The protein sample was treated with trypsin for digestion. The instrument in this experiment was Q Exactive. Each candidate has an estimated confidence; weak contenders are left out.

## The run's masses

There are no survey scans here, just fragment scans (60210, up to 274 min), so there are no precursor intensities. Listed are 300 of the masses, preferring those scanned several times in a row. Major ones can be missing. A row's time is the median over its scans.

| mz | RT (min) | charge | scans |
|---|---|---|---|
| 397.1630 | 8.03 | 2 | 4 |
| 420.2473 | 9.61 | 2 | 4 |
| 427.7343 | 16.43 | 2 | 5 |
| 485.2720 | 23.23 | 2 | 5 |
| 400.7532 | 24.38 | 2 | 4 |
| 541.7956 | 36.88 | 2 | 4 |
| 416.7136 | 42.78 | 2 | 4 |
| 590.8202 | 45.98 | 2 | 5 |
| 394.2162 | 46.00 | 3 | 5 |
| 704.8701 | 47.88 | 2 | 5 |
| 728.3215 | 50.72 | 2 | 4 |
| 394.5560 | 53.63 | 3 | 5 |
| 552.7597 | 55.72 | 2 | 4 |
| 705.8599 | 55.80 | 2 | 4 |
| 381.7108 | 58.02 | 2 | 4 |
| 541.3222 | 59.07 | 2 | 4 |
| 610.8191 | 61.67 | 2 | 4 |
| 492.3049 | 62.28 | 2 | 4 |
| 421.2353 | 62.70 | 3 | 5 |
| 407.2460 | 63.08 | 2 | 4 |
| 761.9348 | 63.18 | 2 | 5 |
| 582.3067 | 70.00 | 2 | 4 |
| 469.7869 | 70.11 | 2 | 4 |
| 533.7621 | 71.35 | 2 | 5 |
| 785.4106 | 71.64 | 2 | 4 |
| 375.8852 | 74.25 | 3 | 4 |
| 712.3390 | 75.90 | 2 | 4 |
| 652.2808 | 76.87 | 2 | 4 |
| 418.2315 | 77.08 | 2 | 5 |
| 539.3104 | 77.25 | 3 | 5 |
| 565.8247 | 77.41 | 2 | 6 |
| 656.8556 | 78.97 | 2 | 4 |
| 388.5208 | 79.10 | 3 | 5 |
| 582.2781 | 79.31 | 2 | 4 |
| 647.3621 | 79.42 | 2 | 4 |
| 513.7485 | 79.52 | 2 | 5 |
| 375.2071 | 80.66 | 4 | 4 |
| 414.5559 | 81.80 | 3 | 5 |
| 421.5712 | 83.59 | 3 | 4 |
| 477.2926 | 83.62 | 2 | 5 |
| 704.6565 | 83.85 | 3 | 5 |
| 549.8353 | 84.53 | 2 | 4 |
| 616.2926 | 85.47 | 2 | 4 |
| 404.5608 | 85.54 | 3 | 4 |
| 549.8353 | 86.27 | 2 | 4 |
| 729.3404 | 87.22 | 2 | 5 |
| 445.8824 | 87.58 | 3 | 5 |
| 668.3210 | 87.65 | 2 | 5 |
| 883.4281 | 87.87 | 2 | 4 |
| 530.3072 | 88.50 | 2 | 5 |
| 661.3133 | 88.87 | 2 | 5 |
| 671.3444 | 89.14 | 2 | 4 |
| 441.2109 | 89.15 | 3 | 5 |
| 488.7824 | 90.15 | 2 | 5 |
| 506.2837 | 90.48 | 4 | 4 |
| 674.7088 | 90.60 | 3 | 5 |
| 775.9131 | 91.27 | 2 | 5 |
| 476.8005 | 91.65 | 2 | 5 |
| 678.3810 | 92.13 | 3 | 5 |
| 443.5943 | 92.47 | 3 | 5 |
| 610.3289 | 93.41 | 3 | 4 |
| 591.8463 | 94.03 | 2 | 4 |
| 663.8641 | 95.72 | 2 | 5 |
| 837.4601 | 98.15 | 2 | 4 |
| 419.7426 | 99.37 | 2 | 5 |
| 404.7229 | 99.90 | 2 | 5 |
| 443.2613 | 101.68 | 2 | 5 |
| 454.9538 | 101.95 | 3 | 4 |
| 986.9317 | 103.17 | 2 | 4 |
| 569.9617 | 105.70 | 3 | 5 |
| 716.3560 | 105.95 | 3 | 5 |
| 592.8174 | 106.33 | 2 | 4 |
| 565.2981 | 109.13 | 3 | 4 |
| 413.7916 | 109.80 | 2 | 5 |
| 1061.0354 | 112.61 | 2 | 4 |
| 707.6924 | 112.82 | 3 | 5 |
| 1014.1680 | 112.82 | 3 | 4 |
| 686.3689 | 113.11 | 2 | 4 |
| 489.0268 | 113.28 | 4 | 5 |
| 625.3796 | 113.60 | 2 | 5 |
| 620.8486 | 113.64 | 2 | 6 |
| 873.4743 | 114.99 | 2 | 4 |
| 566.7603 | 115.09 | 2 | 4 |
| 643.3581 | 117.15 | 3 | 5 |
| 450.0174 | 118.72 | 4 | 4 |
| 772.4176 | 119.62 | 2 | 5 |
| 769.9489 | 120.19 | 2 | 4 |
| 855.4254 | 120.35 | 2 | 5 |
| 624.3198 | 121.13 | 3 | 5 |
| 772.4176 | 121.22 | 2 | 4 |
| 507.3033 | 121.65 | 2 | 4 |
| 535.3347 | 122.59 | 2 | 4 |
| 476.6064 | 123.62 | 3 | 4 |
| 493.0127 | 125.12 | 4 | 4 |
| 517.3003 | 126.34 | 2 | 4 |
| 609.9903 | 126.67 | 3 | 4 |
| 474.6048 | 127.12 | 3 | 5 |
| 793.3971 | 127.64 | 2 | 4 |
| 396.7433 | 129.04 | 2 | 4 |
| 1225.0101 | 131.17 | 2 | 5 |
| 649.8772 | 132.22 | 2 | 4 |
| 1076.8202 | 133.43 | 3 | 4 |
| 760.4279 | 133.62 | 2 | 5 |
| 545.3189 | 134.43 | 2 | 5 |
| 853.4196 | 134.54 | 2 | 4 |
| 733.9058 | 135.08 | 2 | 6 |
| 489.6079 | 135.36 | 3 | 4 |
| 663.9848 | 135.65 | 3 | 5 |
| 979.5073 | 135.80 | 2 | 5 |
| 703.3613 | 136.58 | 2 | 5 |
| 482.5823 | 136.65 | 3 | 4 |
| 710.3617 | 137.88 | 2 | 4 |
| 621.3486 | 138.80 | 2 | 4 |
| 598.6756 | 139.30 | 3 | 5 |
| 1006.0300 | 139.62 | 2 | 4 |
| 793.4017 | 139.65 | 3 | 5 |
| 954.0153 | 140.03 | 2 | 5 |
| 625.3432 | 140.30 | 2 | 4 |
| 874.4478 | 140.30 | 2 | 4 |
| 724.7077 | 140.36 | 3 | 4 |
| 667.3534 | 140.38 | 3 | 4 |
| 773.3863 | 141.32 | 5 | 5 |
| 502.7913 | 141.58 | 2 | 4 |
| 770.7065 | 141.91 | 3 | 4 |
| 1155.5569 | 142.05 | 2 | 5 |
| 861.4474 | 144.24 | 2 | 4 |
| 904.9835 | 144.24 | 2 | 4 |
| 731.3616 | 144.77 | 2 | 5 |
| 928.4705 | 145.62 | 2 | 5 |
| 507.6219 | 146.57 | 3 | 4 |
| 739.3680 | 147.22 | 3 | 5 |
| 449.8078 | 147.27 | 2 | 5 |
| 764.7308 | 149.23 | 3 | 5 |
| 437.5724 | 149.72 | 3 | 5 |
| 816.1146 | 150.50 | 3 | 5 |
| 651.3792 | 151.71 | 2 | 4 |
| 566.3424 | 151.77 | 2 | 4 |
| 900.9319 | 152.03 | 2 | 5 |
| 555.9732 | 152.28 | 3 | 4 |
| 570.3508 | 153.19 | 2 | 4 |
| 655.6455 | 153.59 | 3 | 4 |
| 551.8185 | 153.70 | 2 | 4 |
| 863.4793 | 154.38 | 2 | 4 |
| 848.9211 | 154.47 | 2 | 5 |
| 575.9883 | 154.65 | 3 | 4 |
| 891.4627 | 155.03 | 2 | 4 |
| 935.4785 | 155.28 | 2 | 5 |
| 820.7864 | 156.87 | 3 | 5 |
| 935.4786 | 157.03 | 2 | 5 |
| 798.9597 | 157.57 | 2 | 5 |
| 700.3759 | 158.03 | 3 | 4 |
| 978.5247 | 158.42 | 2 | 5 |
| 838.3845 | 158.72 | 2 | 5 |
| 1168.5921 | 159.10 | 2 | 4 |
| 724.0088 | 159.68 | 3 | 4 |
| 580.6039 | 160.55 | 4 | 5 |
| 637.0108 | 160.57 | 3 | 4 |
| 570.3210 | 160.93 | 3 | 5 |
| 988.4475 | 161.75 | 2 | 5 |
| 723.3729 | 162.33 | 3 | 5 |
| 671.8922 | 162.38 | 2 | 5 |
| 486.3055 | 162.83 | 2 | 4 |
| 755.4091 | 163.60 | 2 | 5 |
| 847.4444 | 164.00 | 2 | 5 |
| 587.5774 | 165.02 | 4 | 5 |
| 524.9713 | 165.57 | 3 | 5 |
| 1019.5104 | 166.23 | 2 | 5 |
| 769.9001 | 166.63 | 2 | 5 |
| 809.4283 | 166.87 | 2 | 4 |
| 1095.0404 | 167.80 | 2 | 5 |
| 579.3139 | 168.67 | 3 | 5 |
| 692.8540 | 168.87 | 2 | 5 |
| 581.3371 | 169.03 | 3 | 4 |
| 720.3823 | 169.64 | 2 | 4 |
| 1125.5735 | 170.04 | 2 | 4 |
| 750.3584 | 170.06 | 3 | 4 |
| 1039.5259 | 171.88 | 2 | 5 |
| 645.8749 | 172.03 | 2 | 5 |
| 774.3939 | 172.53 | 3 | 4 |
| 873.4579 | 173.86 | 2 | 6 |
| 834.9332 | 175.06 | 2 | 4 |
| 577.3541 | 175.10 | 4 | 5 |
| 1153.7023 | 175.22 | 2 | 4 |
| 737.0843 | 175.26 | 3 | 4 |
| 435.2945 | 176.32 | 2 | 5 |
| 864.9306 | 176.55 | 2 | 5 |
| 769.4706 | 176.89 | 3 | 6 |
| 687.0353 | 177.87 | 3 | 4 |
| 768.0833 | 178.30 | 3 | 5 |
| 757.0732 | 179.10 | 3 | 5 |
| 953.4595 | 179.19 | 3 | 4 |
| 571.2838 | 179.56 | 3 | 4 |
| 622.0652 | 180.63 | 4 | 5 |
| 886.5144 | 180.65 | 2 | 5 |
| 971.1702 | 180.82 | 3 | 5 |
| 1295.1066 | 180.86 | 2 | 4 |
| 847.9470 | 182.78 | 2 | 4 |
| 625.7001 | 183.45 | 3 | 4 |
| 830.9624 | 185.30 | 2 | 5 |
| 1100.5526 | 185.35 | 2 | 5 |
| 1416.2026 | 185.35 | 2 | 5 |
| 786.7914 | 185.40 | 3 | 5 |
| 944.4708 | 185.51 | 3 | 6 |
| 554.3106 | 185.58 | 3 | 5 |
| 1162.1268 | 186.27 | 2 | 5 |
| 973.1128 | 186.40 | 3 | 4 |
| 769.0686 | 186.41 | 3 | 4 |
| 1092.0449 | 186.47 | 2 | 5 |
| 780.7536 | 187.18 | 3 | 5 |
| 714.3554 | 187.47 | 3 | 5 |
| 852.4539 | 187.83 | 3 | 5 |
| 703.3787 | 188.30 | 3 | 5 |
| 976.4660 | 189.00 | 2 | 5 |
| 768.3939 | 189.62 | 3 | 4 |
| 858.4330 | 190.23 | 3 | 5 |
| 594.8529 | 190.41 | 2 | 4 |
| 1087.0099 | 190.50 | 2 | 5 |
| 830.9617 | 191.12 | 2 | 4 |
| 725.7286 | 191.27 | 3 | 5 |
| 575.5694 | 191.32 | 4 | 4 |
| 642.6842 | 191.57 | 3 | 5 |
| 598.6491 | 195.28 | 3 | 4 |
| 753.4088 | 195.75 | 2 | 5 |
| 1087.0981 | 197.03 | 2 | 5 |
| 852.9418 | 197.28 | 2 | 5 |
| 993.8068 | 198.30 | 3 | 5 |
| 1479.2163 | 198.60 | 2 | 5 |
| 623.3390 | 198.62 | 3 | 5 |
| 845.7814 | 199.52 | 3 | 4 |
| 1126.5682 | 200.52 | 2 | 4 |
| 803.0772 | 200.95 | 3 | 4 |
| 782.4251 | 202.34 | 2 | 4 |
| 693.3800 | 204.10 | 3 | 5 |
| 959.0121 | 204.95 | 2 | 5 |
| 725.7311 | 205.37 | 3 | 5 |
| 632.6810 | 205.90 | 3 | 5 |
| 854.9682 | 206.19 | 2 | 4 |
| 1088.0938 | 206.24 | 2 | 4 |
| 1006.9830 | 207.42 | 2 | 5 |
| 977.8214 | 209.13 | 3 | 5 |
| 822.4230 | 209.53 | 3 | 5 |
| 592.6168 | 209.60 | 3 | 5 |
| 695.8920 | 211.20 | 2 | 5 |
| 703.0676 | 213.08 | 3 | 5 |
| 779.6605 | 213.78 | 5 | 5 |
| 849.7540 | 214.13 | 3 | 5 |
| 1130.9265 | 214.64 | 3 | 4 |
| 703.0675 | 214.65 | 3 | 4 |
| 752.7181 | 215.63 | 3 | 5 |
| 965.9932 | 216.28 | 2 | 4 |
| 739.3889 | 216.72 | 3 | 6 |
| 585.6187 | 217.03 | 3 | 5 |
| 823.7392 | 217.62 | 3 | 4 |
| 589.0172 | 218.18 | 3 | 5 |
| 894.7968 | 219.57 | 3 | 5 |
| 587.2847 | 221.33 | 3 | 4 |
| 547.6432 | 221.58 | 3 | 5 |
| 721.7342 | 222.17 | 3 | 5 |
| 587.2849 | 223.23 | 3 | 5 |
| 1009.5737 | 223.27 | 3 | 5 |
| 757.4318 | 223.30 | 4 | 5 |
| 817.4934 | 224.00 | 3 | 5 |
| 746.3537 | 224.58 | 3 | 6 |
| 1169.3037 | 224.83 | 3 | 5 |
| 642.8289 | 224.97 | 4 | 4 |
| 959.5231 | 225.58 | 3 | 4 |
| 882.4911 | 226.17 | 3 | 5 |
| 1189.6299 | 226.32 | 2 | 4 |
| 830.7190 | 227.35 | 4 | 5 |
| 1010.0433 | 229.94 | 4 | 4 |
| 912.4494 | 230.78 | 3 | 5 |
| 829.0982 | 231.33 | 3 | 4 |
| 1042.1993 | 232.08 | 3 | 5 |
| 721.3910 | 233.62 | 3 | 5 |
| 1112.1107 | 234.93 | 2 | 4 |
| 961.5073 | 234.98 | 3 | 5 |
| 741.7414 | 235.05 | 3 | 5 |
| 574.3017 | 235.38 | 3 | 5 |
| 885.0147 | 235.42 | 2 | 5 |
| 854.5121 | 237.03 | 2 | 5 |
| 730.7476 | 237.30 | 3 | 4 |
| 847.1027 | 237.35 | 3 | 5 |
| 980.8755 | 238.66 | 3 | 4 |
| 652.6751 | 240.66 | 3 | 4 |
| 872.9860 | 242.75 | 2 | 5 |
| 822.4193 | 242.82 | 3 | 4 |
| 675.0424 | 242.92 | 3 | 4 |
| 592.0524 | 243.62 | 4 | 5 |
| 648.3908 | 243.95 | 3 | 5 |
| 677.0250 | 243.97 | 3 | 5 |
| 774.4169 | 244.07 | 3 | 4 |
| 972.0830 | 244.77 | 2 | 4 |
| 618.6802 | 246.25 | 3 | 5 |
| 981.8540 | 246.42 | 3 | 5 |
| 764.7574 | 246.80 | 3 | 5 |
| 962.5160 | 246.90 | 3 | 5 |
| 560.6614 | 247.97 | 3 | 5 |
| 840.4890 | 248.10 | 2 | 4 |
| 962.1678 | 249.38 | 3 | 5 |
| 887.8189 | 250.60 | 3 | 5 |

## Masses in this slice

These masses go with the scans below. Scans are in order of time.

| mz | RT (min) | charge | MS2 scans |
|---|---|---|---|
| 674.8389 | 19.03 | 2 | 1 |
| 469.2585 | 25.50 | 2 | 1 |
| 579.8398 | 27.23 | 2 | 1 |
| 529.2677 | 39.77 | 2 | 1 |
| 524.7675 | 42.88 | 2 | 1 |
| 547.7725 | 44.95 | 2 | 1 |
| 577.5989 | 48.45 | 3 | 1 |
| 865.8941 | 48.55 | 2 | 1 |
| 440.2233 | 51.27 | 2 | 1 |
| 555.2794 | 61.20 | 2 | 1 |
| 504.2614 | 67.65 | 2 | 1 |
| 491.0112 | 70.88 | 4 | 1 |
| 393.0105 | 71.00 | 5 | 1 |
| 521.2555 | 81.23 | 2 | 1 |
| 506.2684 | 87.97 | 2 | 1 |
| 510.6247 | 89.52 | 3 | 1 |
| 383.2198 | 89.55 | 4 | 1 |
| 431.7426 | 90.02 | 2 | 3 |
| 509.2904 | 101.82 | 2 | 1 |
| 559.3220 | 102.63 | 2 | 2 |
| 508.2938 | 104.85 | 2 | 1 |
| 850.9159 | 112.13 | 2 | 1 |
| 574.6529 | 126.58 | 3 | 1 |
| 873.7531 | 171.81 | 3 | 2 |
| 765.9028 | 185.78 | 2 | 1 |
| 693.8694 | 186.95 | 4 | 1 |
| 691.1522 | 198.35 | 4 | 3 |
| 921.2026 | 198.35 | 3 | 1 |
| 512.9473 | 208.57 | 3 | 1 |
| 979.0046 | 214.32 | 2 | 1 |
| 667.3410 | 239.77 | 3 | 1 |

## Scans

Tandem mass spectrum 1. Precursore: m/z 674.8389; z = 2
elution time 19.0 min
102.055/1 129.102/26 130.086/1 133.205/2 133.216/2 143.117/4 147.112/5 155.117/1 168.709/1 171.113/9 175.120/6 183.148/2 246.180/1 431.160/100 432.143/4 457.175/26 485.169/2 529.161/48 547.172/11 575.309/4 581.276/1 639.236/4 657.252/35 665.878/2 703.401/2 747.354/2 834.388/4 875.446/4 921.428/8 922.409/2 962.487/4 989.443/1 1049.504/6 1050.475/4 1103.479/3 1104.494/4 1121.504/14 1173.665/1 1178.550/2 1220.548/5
Shortlist: {"KVAESSGDSGANVK": "90%"}
Assigned peaks:
| m/z | ion |
|---|---|
| 147.112 | y1 +K |
| 246.180 | y2 +V |
| 575.309 | y6 |
| 747.354 | y8 +GD |
| 834.388 | y9 +S |
| 921.428 | y10 +S |
| 1050.475 | y11 +E |
| 1121.504 | y12 +A |
| 1220.548 | y13 +V |
| 989.443 | b11 |
| 1103.479 | b12 +N |
| 129.102 | y1-18 |
| 130.086 | y1-17 |
| 1104.494 | y12-17 |
| 102.055 | imm. E |

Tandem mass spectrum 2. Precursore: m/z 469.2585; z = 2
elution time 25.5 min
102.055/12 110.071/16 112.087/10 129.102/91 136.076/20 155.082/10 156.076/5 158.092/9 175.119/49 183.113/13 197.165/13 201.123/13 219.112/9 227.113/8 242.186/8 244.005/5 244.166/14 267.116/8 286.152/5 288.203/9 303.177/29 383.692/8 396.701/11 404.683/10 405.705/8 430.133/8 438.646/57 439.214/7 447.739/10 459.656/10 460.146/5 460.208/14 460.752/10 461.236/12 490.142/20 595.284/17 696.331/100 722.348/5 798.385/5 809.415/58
Shortlist: {"KLTYEQR": "99%"}
Assigned peaks:
| m/z | ion |
|---|---|
| 175.119 | y1 +R |
| 303.177 | y2 +Q |
| 595.284 | y4 +YE |
| 696.331 | y5 +T |
| 809.415 | y6 +L |
| 242.186 | b2 +KL |
| 158.092 | y1-17 |
| 286.152 | y2-17 |
| 396.701 | y6-17^2+ |
| 102.055 | imm. E |
| 112.087 | imm. R-17 |
| 136.076 | imm. Y |

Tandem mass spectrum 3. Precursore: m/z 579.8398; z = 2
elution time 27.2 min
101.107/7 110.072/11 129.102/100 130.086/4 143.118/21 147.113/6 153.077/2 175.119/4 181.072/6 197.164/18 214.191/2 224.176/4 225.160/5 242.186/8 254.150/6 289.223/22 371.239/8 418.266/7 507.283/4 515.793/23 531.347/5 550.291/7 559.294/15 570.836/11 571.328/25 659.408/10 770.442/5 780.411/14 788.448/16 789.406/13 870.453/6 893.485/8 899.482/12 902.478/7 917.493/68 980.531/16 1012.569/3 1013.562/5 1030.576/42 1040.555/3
Shortlist: no reliable match

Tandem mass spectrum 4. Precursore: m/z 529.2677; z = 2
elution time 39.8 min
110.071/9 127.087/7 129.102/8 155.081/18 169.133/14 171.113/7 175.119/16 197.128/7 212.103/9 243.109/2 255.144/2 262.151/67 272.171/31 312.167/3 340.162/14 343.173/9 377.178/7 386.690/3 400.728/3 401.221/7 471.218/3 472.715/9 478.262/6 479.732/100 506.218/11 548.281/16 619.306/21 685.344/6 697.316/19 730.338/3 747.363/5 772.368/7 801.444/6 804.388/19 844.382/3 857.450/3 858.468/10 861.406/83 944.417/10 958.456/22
Shortlist: {"VPGGQLEDSR": "99%"}
Assigned peaks:
| m/z | ion |
|---|---|
| 175.119 | y1 +R |
| 262.151 | y2 +S |
| 377.178 | y3 +D |
| 506.218 | y4 +E |
| 619.306 | y5 +L |
| 747.363 | y6 +Q |
| 804.388 | y7 +G |
| 861.406 | y8 +G |
| 958.456 | y9 +P |
| 479.732 | y9^2+ |
| 197.128 | b2 +VP |
| 730.338 | y6-17 |
| 844.382 | y8-17 |
| 471.218 | y9-17^2+ |
| 169.133 | a2 |
| 127.087 | int(PG-28) |
| 155.081 | int(PG) |
| 212.103 | int(PGG) |
| 243.109 | int(GGQ) |
| 340.162 | int(PGGQ) |

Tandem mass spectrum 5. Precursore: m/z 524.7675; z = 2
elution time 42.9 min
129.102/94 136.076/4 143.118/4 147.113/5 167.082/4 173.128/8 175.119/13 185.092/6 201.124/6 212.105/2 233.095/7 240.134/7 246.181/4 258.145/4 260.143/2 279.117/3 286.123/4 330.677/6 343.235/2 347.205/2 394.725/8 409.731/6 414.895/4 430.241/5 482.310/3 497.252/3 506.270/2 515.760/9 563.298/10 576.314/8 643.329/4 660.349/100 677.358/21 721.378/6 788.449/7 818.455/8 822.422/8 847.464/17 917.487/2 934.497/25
Shortlist: {"EMKPGMLSR": "90%"}
Assigned peaks:
| m/z | ion |
|---|---|
| 175.119 | y1 +R |
| 506.270 | y4 +MLS |
| 563.298 | y5 +G |
| 660.349 | y6 +P |
| 330.677 | y6^2+ |
| 788.449 | y7 +K |
| 394.725 | y7^2+ |
| 643.329 | y6-17 |
| 233.095 | a2 |
| 515.760 | precursor-18^2+ |
| 286.123 | int(PGM) |

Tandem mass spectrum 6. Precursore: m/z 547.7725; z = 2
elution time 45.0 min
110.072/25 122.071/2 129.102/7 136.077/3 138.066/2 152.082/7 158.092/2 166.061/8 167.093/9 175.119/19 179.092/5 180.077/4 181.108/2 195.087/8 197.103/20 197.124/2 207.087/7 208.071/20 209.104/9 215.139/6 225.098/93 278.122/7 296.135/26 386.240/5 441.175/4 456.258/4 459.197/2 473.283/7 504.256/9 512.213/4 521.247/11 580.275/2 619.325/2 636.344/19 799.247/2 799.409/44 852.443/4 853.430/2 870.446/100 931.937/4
Shortlist: {"SHSFYNLAR": "99%"}
Assigned peaks:
| m/z | ion |
|---|---|
| 175.119 | y1 +R |
| 473.283 | y4 +NLA |
| 636.344 | y5 +Y |
| 870.446 | y7 +SF |
| 504.256 | y8^2+ +H |
| 225.098 | b2 +SH |
| 459.197 | b4 +SF |
| 158.092 | y1-17 |
| 456.258 | y4-17 |
| 619.325 | y5-17 |
| 852.443 | y7-18 |
| 207.087 | b2-18 |
| 197.103 | a2 |
| 512.213 | int(SFYN) |
| 110.072 | imm. H |
| 136.077 | imm. Y |

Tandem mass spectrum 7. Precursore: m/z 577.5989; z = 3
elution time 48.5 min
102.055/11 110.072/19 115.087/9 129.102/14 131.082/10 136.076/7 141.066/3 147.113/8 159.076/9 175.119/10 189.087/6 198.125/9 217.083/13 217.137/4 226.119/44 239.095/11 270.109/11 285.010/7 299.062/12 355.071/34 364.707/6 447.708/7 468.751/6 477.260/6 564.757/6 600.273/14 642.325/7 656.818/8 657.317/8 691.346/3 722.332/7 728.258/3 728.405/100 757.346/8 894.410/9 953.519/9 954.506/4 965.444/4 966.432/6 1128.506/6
Shortlist: {"ASEMLAYAHDTQHEK": "99%"}
Assigned peaks:
| m/z | ion |
|---|---|
| 147.113 | y1 +K |
| 642.325 | y5 |
| 757.346 | y6 +D |
| 894.410 | y7 +H |
| 447.708 | y7^2+ |
| 965.444 | y8 +A |
| 1128.506 | y9 +Y |
| 564.757 | y9^2+ |
| 600.273 | y10^2+ +A |
| 656.818 | y11^2+ +L |
| 722.332 | y12^2+ +M |
| 159.076 | b2 +AS |
| 129.102 | y1-18 |
| 141.066 | b2-18 |
| 270.109 | b3-18 |
| 131.082 | a2 |
| 102.055 | imm. E |
| 110.072 | imm. H |
| 136.076 | imm. Y |
| 657.317 | y11^2+ iso1 |

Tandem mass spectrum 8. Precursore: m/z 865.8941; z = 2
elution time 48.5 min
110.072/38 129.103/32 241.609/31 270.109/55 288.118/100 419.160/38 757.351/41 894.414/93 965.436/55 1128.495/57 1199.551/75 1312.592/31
The same neutral mass as scan 7, in a different charge state and at about the same time. The peaks in common include that scan's y6, y7, y8 and y9.
Shortlist: {"ASEMLAYAHDTQHEK": "99%"}
Assigned peaks:
| m/z | ion |
|---|---|
| 757.351 | y6 |
| 894.414 | y7 +H |
| 965.436 | y8 +A |
| 1128.495 | y9 +Y |
| 1199.551 | y10 +A |
| 288.118 | b3 +ASE |
| 419.160 | b4 +M |
| 129.103 | y1-18 |
| 270.109 | b3-18 |
| 110.072 | imm. H |

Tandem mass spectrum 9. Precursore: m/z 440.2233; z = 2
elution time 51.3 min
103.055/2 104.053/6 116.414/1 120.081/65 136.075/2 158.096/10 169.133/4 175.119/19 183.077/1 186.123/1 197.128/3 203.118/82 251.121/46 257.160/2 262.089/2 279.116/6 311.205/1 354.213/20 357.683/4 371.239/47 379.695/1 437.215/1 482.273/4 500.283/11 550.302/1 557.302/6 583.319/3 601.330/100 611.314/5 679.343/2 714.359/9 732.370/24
Shortlist: {"FMTEPVR": "98%"}
Assigned peaks:
| m/z | ion |
|---|---|
| 175.119 | y1 +R |
| 371.239 | y3 +PV |
| 500.283 | y4 +E |
| 601.330 | y5 +T |
| 732.370 | y6 +M |
| 279.116 | b2 +FM |
| 257.160 | y2-17 |
| 354.213 | y3-17 |
| 482.273 | y4-18 |
| 583.319 | y5-18 |
| 714.359 | y6-18 |
| 357.683 | y6-18^2+ |
| 251.121 | a2 |
| 169.133 | int(PV-28) |
| 197.128 | int(PV) |
| 104.053 | imm. M |
| 120.081 | imm. F |

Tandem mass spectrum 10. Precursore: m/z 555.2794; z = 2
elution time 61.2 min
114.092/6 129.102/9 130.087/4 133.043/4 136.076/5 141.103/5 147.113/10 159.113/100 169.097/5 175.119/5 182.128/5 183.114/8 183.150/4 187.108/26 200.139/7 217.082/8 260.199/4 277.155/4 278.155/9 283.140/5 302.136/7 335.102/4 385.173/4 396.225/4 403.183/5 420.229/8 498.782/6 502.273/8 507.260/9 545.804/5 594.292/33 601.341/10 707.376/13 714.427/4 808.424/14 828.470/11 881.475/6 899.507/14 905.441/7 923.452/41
Shortlist: {"SVDTISSC(+57.02)LK": "99%"}
Assigned peaks:
| m/z | ion |
|---|---|
| 147.113 | y1 +K |
| 260.199 | y2 +L |
| 420.229 | y3 +C(+57.02) |
| 507.260 | y4 +S |
| 594.292 | y5 +S |
| 707.376 | y6 +I |
| 808.424 | y7 +T |
| 923.452 | y8 +D |
| 187.108 | b2 +SV |
| 302.136 | b3 +D |
| 403.183 | b4 +T |
| 129.102 | y1-18 |
| 130.087 | y1-17 |
| 905.441 | y8-18 |
| 169.097 | b2-18 |
| 385.173 | b4-18 |
| 159.113 | a2 |
| 217.082 | int(DT) |
| 335.102 | int(SSC(+57.02)) |
| 133.043 | imm. C(cam) |

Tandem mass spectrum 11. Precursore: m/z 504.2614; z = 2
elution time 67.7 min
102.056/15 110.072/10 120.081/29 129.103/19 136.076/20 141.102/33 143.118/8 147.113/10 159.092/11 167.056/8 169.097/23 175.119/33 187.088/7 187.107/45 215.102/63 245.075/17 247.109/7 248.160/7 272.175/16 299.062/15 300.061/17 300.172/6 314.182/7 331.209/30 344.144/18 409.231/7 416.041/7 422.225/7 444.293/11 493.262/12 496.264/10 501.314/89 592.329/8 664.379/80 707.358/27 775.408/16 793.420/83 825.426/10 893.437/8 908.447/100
Shortlist: {"VDEYGLGVR": "99%"}
Assigned peaks:
| m/z | ion |
|---|---|
| 175.119 | y1 +R |
| 331.209 | y3 +GV |
| 444.293 | y4 +L |
| 501.314 | y5 +G |
| 664.379 | y6 +Y |
| 793.420 | y7 +E |
| 908.447 | y8 +D |
| 215.102 | b2 +VD |
| 344.144 | b3 +E |
| 314.182 | y3-17 |
| 775.408 | y7-18 |
| 187.107 | a2 |
| 245.075 | int(DE) |
| 102.056 | imm. E |
| 136.076 | imm. Y |

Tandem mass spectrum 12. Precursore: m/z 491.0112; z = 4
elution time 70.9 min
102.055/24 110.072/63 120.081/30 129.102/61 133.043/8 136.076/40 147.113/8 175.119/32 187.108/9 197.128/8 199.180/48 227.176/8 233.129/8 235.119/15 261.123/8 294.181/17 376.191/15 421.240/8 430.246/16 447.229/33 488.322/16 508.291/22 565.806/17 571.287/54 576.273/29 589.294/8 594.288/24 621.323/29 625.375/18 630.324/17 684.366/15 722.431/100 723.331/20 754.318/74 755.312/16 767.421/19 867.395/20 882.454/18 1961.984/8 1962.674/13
Shortlist: {"EAKPYIEDGVHPHSLIR": "99%"}
Assigned peaks:
| m/z | ion |
|---|---|
| 175.119 | y1 +R |
| 488.322 | y4 +SLI |
| 625.375 | y5 +H |
| 722.431 | y6 +P |
| 430.246 | y7^2+ +H |
| 508.291 | y9^2+ +GV |
| 565.806 | y10^2+ +D |
| 630.324 | y11^2+ +E |
| 589.294 | b5 |
| 421.240 | y7-18^2+ |
| 621.323 | y11-18^2+ |
| 571.287 | b5-18 |
| 684.366 | b6-18 |
| 102.055 | a1 |
| 199.180 | int(LI-28) |
| 227.176 | int(LI) |
| 233.129 | int(PY-28) |
| 235.119 | int(HP) |
| 261.123 | int(PY) |
| 110.072 | imm. H |
| 136.076 | imm. Y |

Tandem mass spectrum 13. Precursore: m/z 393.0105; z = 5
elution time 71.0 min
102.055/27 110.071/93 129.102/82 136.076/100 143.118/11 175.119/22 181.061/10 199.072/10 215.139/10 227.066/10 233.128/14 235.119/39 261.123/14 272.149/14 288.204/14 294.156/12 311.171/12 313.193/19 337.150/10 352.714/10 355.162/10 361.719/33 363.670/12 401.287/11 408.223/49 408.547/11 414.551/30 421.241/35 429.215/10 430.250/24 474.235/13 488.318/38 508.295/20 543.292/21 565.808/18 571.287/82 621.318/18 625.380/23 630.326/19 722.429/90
The same neutral mass as scan 12, at another charge and at about the same time. Shared peaks include that scan's y1, y4, y5, y6, y7^2+, y9^2+, y10^2+ and y11^2+.
Shortlist: {"EAKPYIEDGVHPHSLIR": "99%"}
Assigned peaks:
| m/z | ion |
|---|---|
| 175.119 | y1 +R |
| 288.204 | y2 +I |
| 401.287 | y3 +L |
| 488.318 | y4 +S |
| 625.380 | y5 +H |
| 313.193 | y5^2+ |
| 722.429 | y6 +P |
| 361.719 | y6^2+ |
| 430.250 | y7^2+ +H |
| 508.295 | y9^2+ +GV |
| 565.808 | y10^2+ +D |
| 630.326 | y11^2+ +E |
| 352.714 | y6-18^2+ |
| 421.241 | y7-18^2+ |
| 621.318 | y11-18^2+ |
| 311.171 | b3-18 |
| 408.223 | b4-18 |
| 571.287 | b5-18 |
| 102.055 | a1 |
| 233.128 | int(PY-28) |
| 235.119 | int(HP) |
| 261.123 | int(PY) |
| 294.156 | int(GVH) |
| 110.071 | imm. H |
| 136.076 | imm. Y |

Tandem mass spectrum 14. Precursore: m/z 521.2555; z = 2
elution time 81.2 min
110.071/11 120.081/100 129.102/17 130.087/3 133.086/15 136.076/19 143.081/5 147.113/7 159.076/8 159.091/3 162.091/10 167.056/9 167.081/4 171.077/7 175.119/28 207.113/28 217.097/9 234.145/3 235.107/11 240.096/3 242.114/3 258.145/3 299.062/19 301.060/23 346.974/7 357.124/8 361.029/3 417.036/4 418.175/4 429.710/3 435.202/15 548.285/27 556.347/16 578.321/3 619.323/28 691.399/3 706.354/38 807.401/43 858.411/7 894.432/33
Shortlist: {"FSTSALMER": "99%"}
Assigned peaks:
| m/z | ion |
|---|---|
| 175.119 | y1 +R |
| 435.202 | y3 +ME |
| 548.285 | y4 +L |
| 619.323 | y5 +A |
| 706.354 | y6 +S |
| 807.401 | y7 +T |
| 894.432 | y8 +S |
| 235.107 | b2 +FS |
| 418.175 | y3-17 |
| 217.097 | b2-18 |
| 207.113 | a2 |
| 159.076 | int(SA) |
| 120.081 | imm. F |

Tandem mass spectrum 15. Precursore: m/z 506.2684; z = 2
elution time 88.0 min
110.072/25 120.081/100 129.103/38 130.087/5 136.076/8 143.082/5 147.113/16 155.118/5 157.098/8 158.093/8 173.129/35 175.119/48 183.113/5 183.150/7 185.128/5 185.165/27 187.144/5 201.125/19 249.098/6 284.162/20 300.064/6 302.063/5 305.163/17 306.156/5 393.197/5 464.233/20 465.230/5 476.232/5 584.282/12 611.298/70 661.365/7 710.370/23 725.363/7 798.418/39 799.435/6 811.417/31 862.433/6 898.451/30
Shortlist: {"ISTVFASMR": "99%"}
Assigned peaks:
| m/z | ion |
|---|---|
| 175.119 | y1 +R |
| 306.156 | y2 +M |
| 393.197 | y3 +S |
| 464.233 | y4 +A |
| 611.298 | y5 +F |
| 710.370 | y6 +V |
| 811.417 | y7 +T |
| 898.451 | y8 +S |
| 201.125 | b2 +IS |
| 158.093 | y1-17 |
| 183.113 | b2-18 |
| 284.162 | b3-18 |
| 173.129 | a2 |
| 120.081 | imm. F |

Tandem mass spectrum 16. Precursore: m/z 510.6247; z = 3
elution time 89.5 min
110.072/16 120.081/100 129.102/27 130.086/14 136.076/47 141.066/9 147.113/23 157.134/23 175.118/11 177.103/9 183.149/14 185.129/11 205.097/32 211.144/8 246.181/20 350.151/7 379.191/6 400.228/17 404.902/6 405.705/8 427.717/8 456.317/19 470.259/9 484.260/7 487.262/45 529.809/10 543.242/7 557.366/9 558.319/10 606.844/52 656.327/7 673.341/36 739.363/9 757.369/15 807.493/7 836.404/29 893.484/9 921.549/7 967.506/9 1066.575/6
Shortlist: {"FGLPGHNHLTPIVK": "99%"}
Assigned peaks:
| m/z | ion |
|---|---|
| 147.113 | y1 +K |
| 246.181 | y2 +V |
| 456.317 | y4 +PI |
| 557.366 | y5 +T |
| 921.549 | y8 +NHL |
| 529.809 | y9^2+ +H |
| 558.319 | y10^2+ +G |
| 606.844 | y11^2+ +P |
| 404.902 | y11^3+ |
| 205.097 | b2 +FG |
| 129.102 | y1-18 |
| 130.086 | y1-17 |
| 177.103 | a2 |
| 183.149 | int(LP-28) |
| 211.144 | int(LP) |
| 543.242 | int(PGHNH) |
| 656.327 | int(PGHNHL) |
| 110.072 | imm. H |
| 120.081 | imm. F |

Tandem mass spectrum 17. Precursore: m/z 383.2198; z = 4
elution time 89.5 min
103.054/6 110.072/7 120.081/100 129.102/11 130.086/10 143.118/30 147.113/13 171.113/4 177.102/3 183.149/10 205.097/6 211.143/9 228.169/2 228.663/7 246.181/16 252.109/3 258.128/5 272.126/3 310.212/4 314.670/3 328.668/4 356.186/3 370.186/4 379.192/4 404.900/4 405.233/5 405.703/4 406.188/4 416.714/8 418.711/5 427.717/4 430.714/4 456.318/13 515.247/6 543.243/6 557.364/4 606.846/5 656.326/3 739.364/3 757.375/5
The same neutral mass as scan 16, in a different charge state and at about the same time. The peaks in common include scan 16's b2, y1, y2, y4, y5, y11^2+ and y11^3+.
Shortlist: {"FGLPGHNHLTPIVK": "99%"}
Assigned peaks:
| m/z | ion |
|---|---|
| 147.113 | y1 +K |
| 246.181 | y2 +V |
| 456.318 | y4 +PI |
| 228.663 | y4^2+ |
| 557.364 | y5 +T |
| 606.846 | y11^2+ |
| 404.900 | y11^3+ |
| 205.097 | b2 +FG |
| 430.714 | b8^2+ |
| 129.102 | y1-18 |
| 130.086 | y1-17 |
| 228.169 | y2-18 |
| 177.102 | a2 |
| 143.118 | int(GL-28) |
| 171.113 | int(GL) |
| 183.149 | int(LP-28) |
| 211.143 | int(LP) |
| 252.109 | int(HN) |
| 310.212 | int(PIV) |
| 543.243 | int(PGHNH) |
| 656.326 | int(PGHNHL) |
| 110.072 | imm. H |
| 120.081 | imm. F |
| 405.233 | y11^3+ iso1 |

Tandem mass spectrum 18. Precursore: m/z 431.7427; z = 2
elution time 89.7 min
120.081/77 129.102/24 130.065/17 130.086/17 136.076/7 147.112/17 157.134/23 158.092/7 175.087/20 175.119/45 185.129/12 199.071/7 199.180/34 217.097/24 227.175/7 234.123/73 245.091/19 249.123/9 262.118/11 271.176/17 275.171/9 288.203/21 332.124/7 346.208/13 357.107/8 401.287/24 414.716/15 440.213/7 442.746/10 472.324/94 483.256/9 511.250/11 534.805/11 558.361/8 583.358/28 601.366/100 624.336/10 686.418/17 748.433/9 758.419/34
Shortlist: {"NFEAILR": "99%"}
Assigned peaks:
| m/z | ion |
|---|---|
| 175.119 | y1 +R |
| 288.203 | y2 +L |
| 401.287 | y3 +I |
| 472.324 | y4 +A |
| 601.366 | y5 +E |
| 748.433 | y6 +F |
| 262.118 | b2 +NF |
| 158.092 | y1-17 |
| 271.176 | y2-17 |
| 583.358 | y5-18 |
| 245.091 | b2-17 |
| 234.123 | a2 |
| 157.134 | int(AI-28) |
| 185.129 | int(AI) |
| 199.180 | int(IL-28) |
| 227.175 | int(IL) |
| 120.081 | imm. F |

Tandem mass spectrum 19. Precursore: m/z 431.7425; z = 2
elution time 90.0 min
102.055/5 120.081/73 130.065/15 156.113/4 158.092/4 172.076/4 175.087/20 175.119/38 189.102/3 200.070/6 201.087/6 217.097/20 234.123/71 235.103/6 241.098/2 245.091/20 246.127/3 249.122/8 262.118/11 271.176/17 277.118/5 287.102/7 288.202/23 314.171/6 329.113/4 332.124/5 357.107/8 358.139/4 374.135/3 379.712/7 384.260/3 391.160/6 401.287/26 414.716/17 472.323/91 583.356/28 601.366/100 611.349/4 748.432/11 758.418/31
The same precursor as scan 18 and at about the same time. Shared peaks include that scan's b2, y1, y2, y3, y4, y5 and y6.
Shortlist: {"NFEAILR": "99%"}
Assigned peaks:
| m/z | ion |
|---|---|
| 175.119 | y1 +R |
| 288.202 | y2 +L |
| 401.287 | y3 +I |
| 472.323 | y4 +A |
| 601.366 | y5 +E |
| 748.432 | y6 +F |
| 262.118 | b2 +NF |
| 391.160 | b3 +E |
| 158.092 | y1-17 |
| 271.176 | y2-17 |
| 384.260 | y3-17 |
| 583.356 | y5-18 |
| 245.091 | b2-17 |
| 374.135 | b3-17 |
| 234.123 | a2 |
| 201.087 | int(EA) |
| 249.122 | int(FE-28) |
| 277.118 | int(FE) |
| 314.171 | int(EAI) |
| 102.055 | imm. E |
| 120.081 | imm. F |

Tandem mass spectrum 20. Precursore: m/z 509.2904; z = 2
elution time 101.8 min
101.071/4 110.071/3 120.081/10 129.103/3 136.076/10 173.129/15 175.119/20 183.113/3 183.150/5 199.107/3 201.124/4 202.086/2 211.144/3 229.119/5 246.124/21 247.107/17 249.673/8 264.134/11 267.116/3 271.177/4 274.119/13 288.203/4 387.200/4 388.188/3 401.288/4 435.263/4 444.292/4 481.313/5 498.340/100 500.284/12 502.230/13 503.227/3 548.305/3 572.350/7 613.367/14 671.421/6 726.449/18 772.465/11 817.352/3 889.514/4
Shortlist: {"QYLDPLLR": "99%"}
Assigned peaks:
| m/z | ion |
|---|---|
| 175.119 | y1 +R |
| 288.203 | y2 +L |
| 401.288 | y3 +L |
| 498.340 | y4 +P |
| 249.673 | y4^2+ |
| 613.367 | y5 +D |
| 726.449 | y6 +L |
| 889.514 | y7 +Y |
| 271.177 | y2-17 |
| 481.313 | y4-17 |
| 274.119 | b2-18 |
| 387.200 | b3-18 |
| 388.188 | b3-17 |
| 502.230 | b4-18 |
| 101.071 | a1 |
| 264.134 | a2 |
| 500.284 | precursor-18^2+ |
| 183.150 | int(PL-28) |
| 201.124 | int(LD-28) |
| 211.144 | int(PL) |
| 229.119 | int(LD) |
| 136.076 | imm. Y |

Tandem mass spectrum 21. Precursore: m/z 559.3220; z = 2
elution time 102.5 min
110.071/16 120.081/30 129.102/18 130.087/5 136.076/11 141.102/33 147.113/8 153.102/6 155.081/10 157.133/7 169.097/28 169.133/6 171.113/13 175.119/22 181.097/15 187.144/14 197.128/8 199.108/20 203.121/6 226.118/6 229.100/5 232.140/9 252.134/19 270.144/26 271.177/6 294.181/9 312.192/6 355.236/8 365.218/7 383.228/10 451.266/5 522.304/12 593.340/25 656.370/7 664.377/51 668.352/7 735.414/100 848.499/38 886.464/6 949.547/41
Shortlist: {"APTIAAAAYLR": "99%"}
Assigned peaks:
| m/z | ion |
|---|---|
| 175.119 | y1 +R |
| 451.266 | y3 +YL |
| 522.304 | y4 +A |
| 593.340 | y5 +A |
| 664.377 | y6 +A |
| 735.414 | y7 +A |
| 848.499 | y8 +I |
| 949.547 | y9 +T |
| 169.097 | b2 +AP |
| 270.144 | b3 +T |
| 383.228 | b4 +I |
| 271.177 | y2-17 |
| 252.134 | b3-18 |
| 365.218 | b4-18 |
| 141.102 | a2 |
| 355.236 | a4 |
| 171.113 | int(PT-28) |
| 181.097 | int(PT-18) |
| 199.108 | int(PT) |
| 294.181 | int(PTI-18) |
| 312.192 | int(PTI) |
| 136.076 | imm. Y |

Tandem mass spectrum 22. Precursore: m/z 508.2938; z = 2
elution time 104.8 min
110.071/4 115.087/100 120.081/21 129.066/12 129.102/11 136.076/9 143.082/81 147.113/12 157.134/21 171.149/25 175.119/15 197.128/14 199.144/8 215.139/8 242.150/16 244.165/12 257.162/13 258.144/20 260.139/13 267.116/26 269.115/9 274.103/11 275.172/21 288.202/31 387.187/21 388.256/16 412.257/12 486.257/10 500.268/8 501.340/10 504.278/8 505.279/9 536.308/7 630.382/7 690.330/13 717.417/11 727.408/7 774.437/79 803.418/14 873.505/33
Shortlist: {"AAVGSRWLR": "99%"}
Assigned peaks:
| m/z | ion |
|---|---|
| 175.119 | y1 +R |
| 288.202 | y2 +L |
| 630.382 | y4 +RW |
| 717.417 | y5 +S |
| 774.437 | y6 +G |
| 873.505 | y7 +V |
| 143.082 | b2 +AA |
| 242.150 | b3 +V |
| 115.087 | a2 |

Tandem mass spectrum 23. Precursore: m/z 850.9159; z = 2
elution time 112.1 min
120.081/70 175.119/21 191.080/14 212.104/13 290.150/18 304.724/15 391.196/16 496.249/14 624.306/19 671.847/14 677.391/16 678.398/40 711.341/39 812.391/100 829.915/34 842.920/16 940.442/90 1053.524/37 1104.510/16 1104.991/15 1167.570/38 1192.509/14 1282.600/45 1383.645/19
Shortlist: {"GLFTDNIQTSGAYSAR": "99%"}
Assigned peaks:
| m/z | ion |
|---|---|
| 175.119 | y1 +R |
| 496.249 | y4 +YSA |
| 624.306 | y6 +GA |
| 711.341 | y7 +S |
| 812.391 | y8 +T |
| 940.442 | y9 +Q |
| 1053.524 | y10 +I |
| 1167.570 | y11 +N |
| 1282.600 | y12 +D |
| 1383.645 | y13 +T |
| 120.081 | imm. F |

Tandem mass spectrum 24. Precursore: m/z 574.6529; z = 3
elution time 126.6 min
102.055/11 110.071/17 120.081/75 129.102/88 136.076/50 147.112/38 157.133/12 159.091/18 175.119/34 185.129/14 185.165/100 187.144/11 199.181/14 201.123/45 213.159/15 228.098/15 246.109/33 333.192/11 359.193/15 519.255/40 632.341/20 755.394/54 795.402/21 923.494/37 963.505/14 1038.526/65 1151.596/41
Shortlist: {"IVSSAIIDKYIGESAR": "99%"}
Assigned peaks:
| m/z | ion |
|---|---|
| 175.119 | y1 +R |
| 333.192 | y3 +SA |
| 519.255 | y5 +GE |
| 632.341 | y6 +I |
| 795.402 | y7 +Y |
| 923.494 | y8 +K |
| 1038.526 | y9 +D |
| 1151.596 | y10 +I |
| 755.394 | y14^2+ |
| 213.159 | b2 +IV |
| 185.165 | a2 |
| 157.133 | int(AI-28) |
| 185.129 | int(AI) |
| 228.098 | int(SSA-18) |
| 246.109 | int(SSA) |
| 359.193 | int(SSAI) |
| 102.055 | imm. E |
| 136.076 | imm. Y |

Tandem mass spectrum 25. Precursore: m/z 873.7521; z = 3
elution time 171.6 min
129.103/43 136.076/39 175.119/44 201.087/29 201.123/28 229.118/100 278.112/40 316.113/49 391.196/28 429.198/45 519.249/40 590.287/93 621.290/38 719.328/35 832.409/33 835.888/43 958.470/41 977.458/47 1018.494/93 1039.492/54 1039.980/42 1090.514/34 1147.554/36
Shortlist: {"LDEALYNIQFEQHWLEAQTDR": "99%"}
Assigned peaks:
| m/z | ion |
|---|---|
| 175.119 | y1 +R |
| 391.196 | y3 +TD |
| 519.249 | y4 +Q |
| 590.287 | y5 +A |
| 719.328 | y6 +E |
| 832.409 | y7 +L |
| 1018.494 | y8 +W |
| 1039.492 | y16^2+ |
| 229.118 | b2 +LD |
| 429.198 | b4 +EA |
| 835.888 | y13-17^2+ |
| 201.123 | a2 |
| 201.087 | int(EA) |
| 278.112 | int(YN) |
| 316.113 | int(DEA) |
| 136.076 | imm. Y |

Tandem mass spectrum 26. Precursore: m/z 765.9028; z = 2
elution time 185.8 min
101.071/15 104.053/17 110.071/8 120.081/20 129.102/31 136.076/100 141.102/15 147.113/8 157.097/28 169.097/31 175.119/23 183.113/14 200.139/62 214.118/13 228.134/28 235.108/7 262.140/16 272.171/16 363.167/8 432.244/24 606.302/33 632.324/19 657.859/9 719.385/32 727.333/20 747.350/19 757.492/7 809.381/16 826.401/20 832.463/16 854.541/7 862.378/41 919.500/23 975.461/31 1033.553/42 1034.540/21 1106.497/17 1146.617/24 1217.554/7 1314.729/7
Shortlist: {"DTPALNSLLSALC(+57.02)R": "99%"}
Assigned peaks:
| m/z | ion |
|---|---|
| 175.119 | y1 +R |
| 606.302 | y5 |
| 719.385 | y6 +L |
| 832.463 | y7 +L |
| 919.500 | y8 +S |
| 1033.553 | y9 +N |
| 1146.617 | y10 +L |
| 1314.729 | y12 +PA |
| 657.859 | y12^2+ |

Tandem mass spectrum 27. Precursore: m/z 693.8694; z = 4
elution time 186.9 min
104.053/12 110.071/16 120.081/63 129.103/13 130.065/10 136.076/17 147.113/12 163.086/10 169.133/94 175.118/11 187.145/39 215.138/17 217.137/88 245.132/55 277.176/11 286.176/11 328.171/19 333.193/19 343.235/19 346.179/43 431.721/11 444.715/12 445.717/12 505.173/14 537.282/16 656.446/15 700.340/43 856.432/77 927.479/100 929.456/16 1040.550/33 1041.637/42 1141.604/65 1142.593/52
Shortlist: not identified

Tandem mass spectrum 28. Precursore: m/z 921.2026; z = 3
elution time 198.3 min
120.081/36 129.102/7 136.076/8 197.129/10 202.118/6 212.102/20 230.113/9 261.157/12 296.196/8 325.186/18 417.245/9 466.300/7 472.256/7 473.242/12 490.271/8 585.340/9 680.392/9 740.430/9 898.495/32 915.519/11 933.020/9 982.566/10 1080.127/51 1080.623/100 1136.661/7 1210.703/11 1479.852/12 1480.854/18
Shortlist: {"QTIFLPVVGLVDPDKLKPGDLVGVNK": "90%"}
Assigned peaks:
| m/z | ion |
|---|---|
| 261.157 | y2 +NK |
| 417.245 | y4 +GV |
| 898.495 | y9 |
| 1479.852 | y14 |
| 740.430 | y14^2+ |
| 1080.127 | y21^2+ |
| 1136.661 | y22^2+ +L |
| 230.113 | b2 +QT |
| 490.271 | b4 +IF |
| 129.102 | y1-18 |
| 212.102 | b2-18 |
| 325.186 | b3-18 |
| 472.256 | b4-18 |
| 473.242 | b4-17 |
| 585.340 | b5-18 |
| 202.118 | a2 |
| 915.519 | precursor-17^3+ |
| 197.129 | int(PV) |
| 296.196 | int(PVV) |
| 466.300 | int(PVVGL) |
| 120.081 | imm. F |
| 1080.623 | y21^2+ iso1 |
| 1480.854 | y14 iso1 |

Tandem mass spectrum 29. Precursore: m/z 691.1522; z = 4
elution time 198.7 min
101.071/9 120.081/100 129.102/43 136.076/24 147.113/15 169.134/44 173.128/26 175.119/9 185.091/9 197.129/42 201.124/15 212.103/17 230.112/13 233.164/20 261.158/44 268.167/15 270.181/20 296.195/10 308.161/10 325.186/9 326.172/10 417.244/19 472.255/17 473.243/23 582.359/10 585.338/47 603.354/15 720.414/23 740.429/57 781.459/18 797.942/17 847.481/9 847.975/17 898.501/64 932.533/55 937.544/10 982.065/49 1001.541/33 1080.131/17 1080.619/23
Same neutral mass as scan 28, in a different charge state and at about the same time. The peaks in common include that scan's b2, y2, y4, y9, y14^2+ and y21^2+.
Shortlist: {"QTIFLPVVGLVDPDKLKPGDLVGVNK": "90%"}
Assigned peaks:
| m/z | ion |
|---|---|
| 147.113 | y1 +K |
| 261.158 | y2 +N |
| 417.244 | y4 +GV |
| 898.501 | y9 |
| 740.429 | y14^2+ |
| 797.942 | y15^2+ +D |
| 847.481 | y16^2+ +V |
| 982.065 | y19^2+ +VGL |
| 1080.131 | y21^2+ +PV |
| 720.414 | y21^3+ |
| 230.112 | b2 +QT |
| 603.354 | b5 +IFL |
| 932.533 | b17^2+ |
| 129.102 | y1-18 |
| 212.103 | b2-18 |
| 325.186 | b3-18 |
| 326.172 | b3-17 |
| 472.255 | b4-18 |
| 473.243 | b4-17 |
| 585.338 | b5-18 |
| 781.459 | b7-18 |
| 937.544 | b9-18 |
| 101.071 | a1 |
| 169.134 | int(PV-28) |
| 197.129 | int(PV) |
| 270.181 | int(VGL) |
| 296.195 | int(PVV) |
| 582.359 | int(PDKLK) |
| 120.081 | imm. F |
| 847.975 | y16^2+ iso1 |

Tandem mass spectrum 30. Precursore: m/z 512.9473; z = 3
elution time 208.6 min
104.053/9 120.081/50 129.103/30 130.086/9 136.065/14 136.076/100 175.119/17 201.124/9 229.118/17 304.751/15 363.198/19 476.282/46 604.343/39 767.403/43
Shortlist: {"LDLSEVLYQITSR": "99%"}
Assigned peaks:
| m/z | ion |
|---|---|
| 175.119 | y1 +R |
| 363.198 | y3 +TS |
| 476.282 | y4 +I |
| 604.343 | y5 +Q |
| 767.403 | y6 +Y |
| 229.118 | b2 +LD |
| 201.124 | a2 |
| 136.076 | imm. Y |

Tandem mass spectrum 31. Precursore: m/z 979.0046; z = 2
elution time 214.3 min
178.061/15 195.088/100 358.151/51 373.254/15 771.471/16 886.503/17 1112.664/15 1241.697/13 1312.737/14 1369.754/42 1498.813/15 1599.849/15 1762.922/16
Shortlist: {"GHYTEGAELIDAVLDVVR": "99%"}
Assigned peaks:
| m/z | ion |
|---|---|
| 373.254 | y3 +VVR |
| 771.471 | y7 |
| 886.503 | y8 +D |
| 1112.664 | y10 +LI |
| 1241.697 | y11 +E |
| 1312.737 | y12 +A |
| 1369.754 | y13 +G |
| 1498.813 | y14 +E |
| 1599.849 | y15 +T |
| 1762.922 | y16 +Y |
| 195.088 | b2 +GH |
| 358.151 | b3 +Y |

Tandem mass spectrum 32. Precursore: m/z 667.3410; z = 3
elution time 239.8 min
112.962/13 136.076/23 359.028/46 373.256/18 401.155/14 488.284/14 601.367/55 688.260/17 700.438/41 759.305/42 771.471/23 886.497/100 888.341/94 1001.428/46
Relative to scan 31, the neutral mass is about 43.01 Da heavier. Shared peaks include scan 31's y3, y7 and y8. Moved by the same mass: that scan's b3 to 401.155.
Shortlist: {"(+43.01)-GHYTEGAELIDAVLDVVR": "85%"}
Assigned peaks:
| m/z | ion |
|---|---|
| 373.256 | y3 +VVR |
| 488.284 | y4 +D |
| 601.367 | y5 +L |
| 700.438 | y6 +V |
| 771.471 | y7 +A |
| 886.497 | y8 +D |
| 401.155 | b3 +(+43.01)-GHY |
| 688.260 | b6 +TEG |
| 759.305 | b7 +A |
| 888.341 | b8 +E |
| 1001.428 | b9 +L |
| 136.076 | imm. Y |

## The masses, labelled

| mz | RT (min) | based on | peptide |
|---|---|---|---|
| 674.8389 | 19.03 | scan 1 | KVAESSGDSGANVK |
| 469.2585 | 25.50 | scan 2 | KLTYEQR |
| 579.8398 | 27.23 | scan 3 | unknown |
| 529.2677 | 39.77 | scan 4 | VPGGQLEDSR |
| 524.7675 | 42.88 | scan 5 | EMKPGMLSR |
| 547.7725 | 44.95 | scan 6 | SHSFYNLAR |
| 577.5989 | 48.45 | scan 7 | ASEMLAYAHDTQHEK |
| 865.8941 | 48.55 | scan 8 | ASEMLAYAHDTQHEK |
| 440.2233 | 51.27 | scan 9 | FMTEPVR |
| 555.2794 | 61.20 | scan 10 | SVDTISSC(+57.02)LK |
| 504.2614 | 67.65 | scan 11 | VDEYGLGVR |
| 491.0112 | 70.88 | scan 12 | EAKPYIEDGVHPHSLIR |
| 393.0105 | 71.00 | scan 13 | EAKPYIEDGVHPHSLIR |
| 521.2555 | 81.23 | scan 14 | FSTSALMER |
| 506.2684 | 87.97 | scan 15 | ISTVFASMR |
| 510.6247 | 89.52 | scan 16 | FGLPGHNHLTPIVK |
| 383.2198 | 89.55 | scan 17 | FGLPGHNHLTPIVK |
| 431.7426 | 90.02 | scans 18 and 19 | NFEAILR |
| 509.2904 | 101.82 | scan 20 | QYLDPLLR |
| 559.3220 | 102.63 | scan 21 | APTIAAAAYLR |
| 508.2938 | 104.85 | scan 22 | AAVGSRWLR |
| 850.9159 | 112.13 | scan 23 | GLFTDNIQTSGAYSAR |
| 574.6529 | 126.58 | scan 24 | IVSSAIIDKYIGESAR |
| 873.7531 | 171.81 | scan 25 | LDEALYNIQFEQHWLEAQTDR |
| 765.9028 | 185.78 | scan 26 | DTPALNSLLSALC(+57.02)R |
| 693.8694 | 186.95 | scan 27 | unknown |
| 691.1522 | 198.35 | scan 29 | QTIFLPVVGLVDPDKLKPGDLVGVNK |
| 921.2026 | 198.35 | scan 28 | QTIFLPVVGLVDPDKLKPGDLVGVNK |
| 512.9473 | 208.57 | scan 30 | LDLSEVLYQITSR |
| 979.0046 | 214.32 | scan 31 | GHYTEGAELIDAVLDVVR |
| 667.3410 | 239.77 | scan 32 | (+43.01)-GHYTEGAELIDAVLDVVR |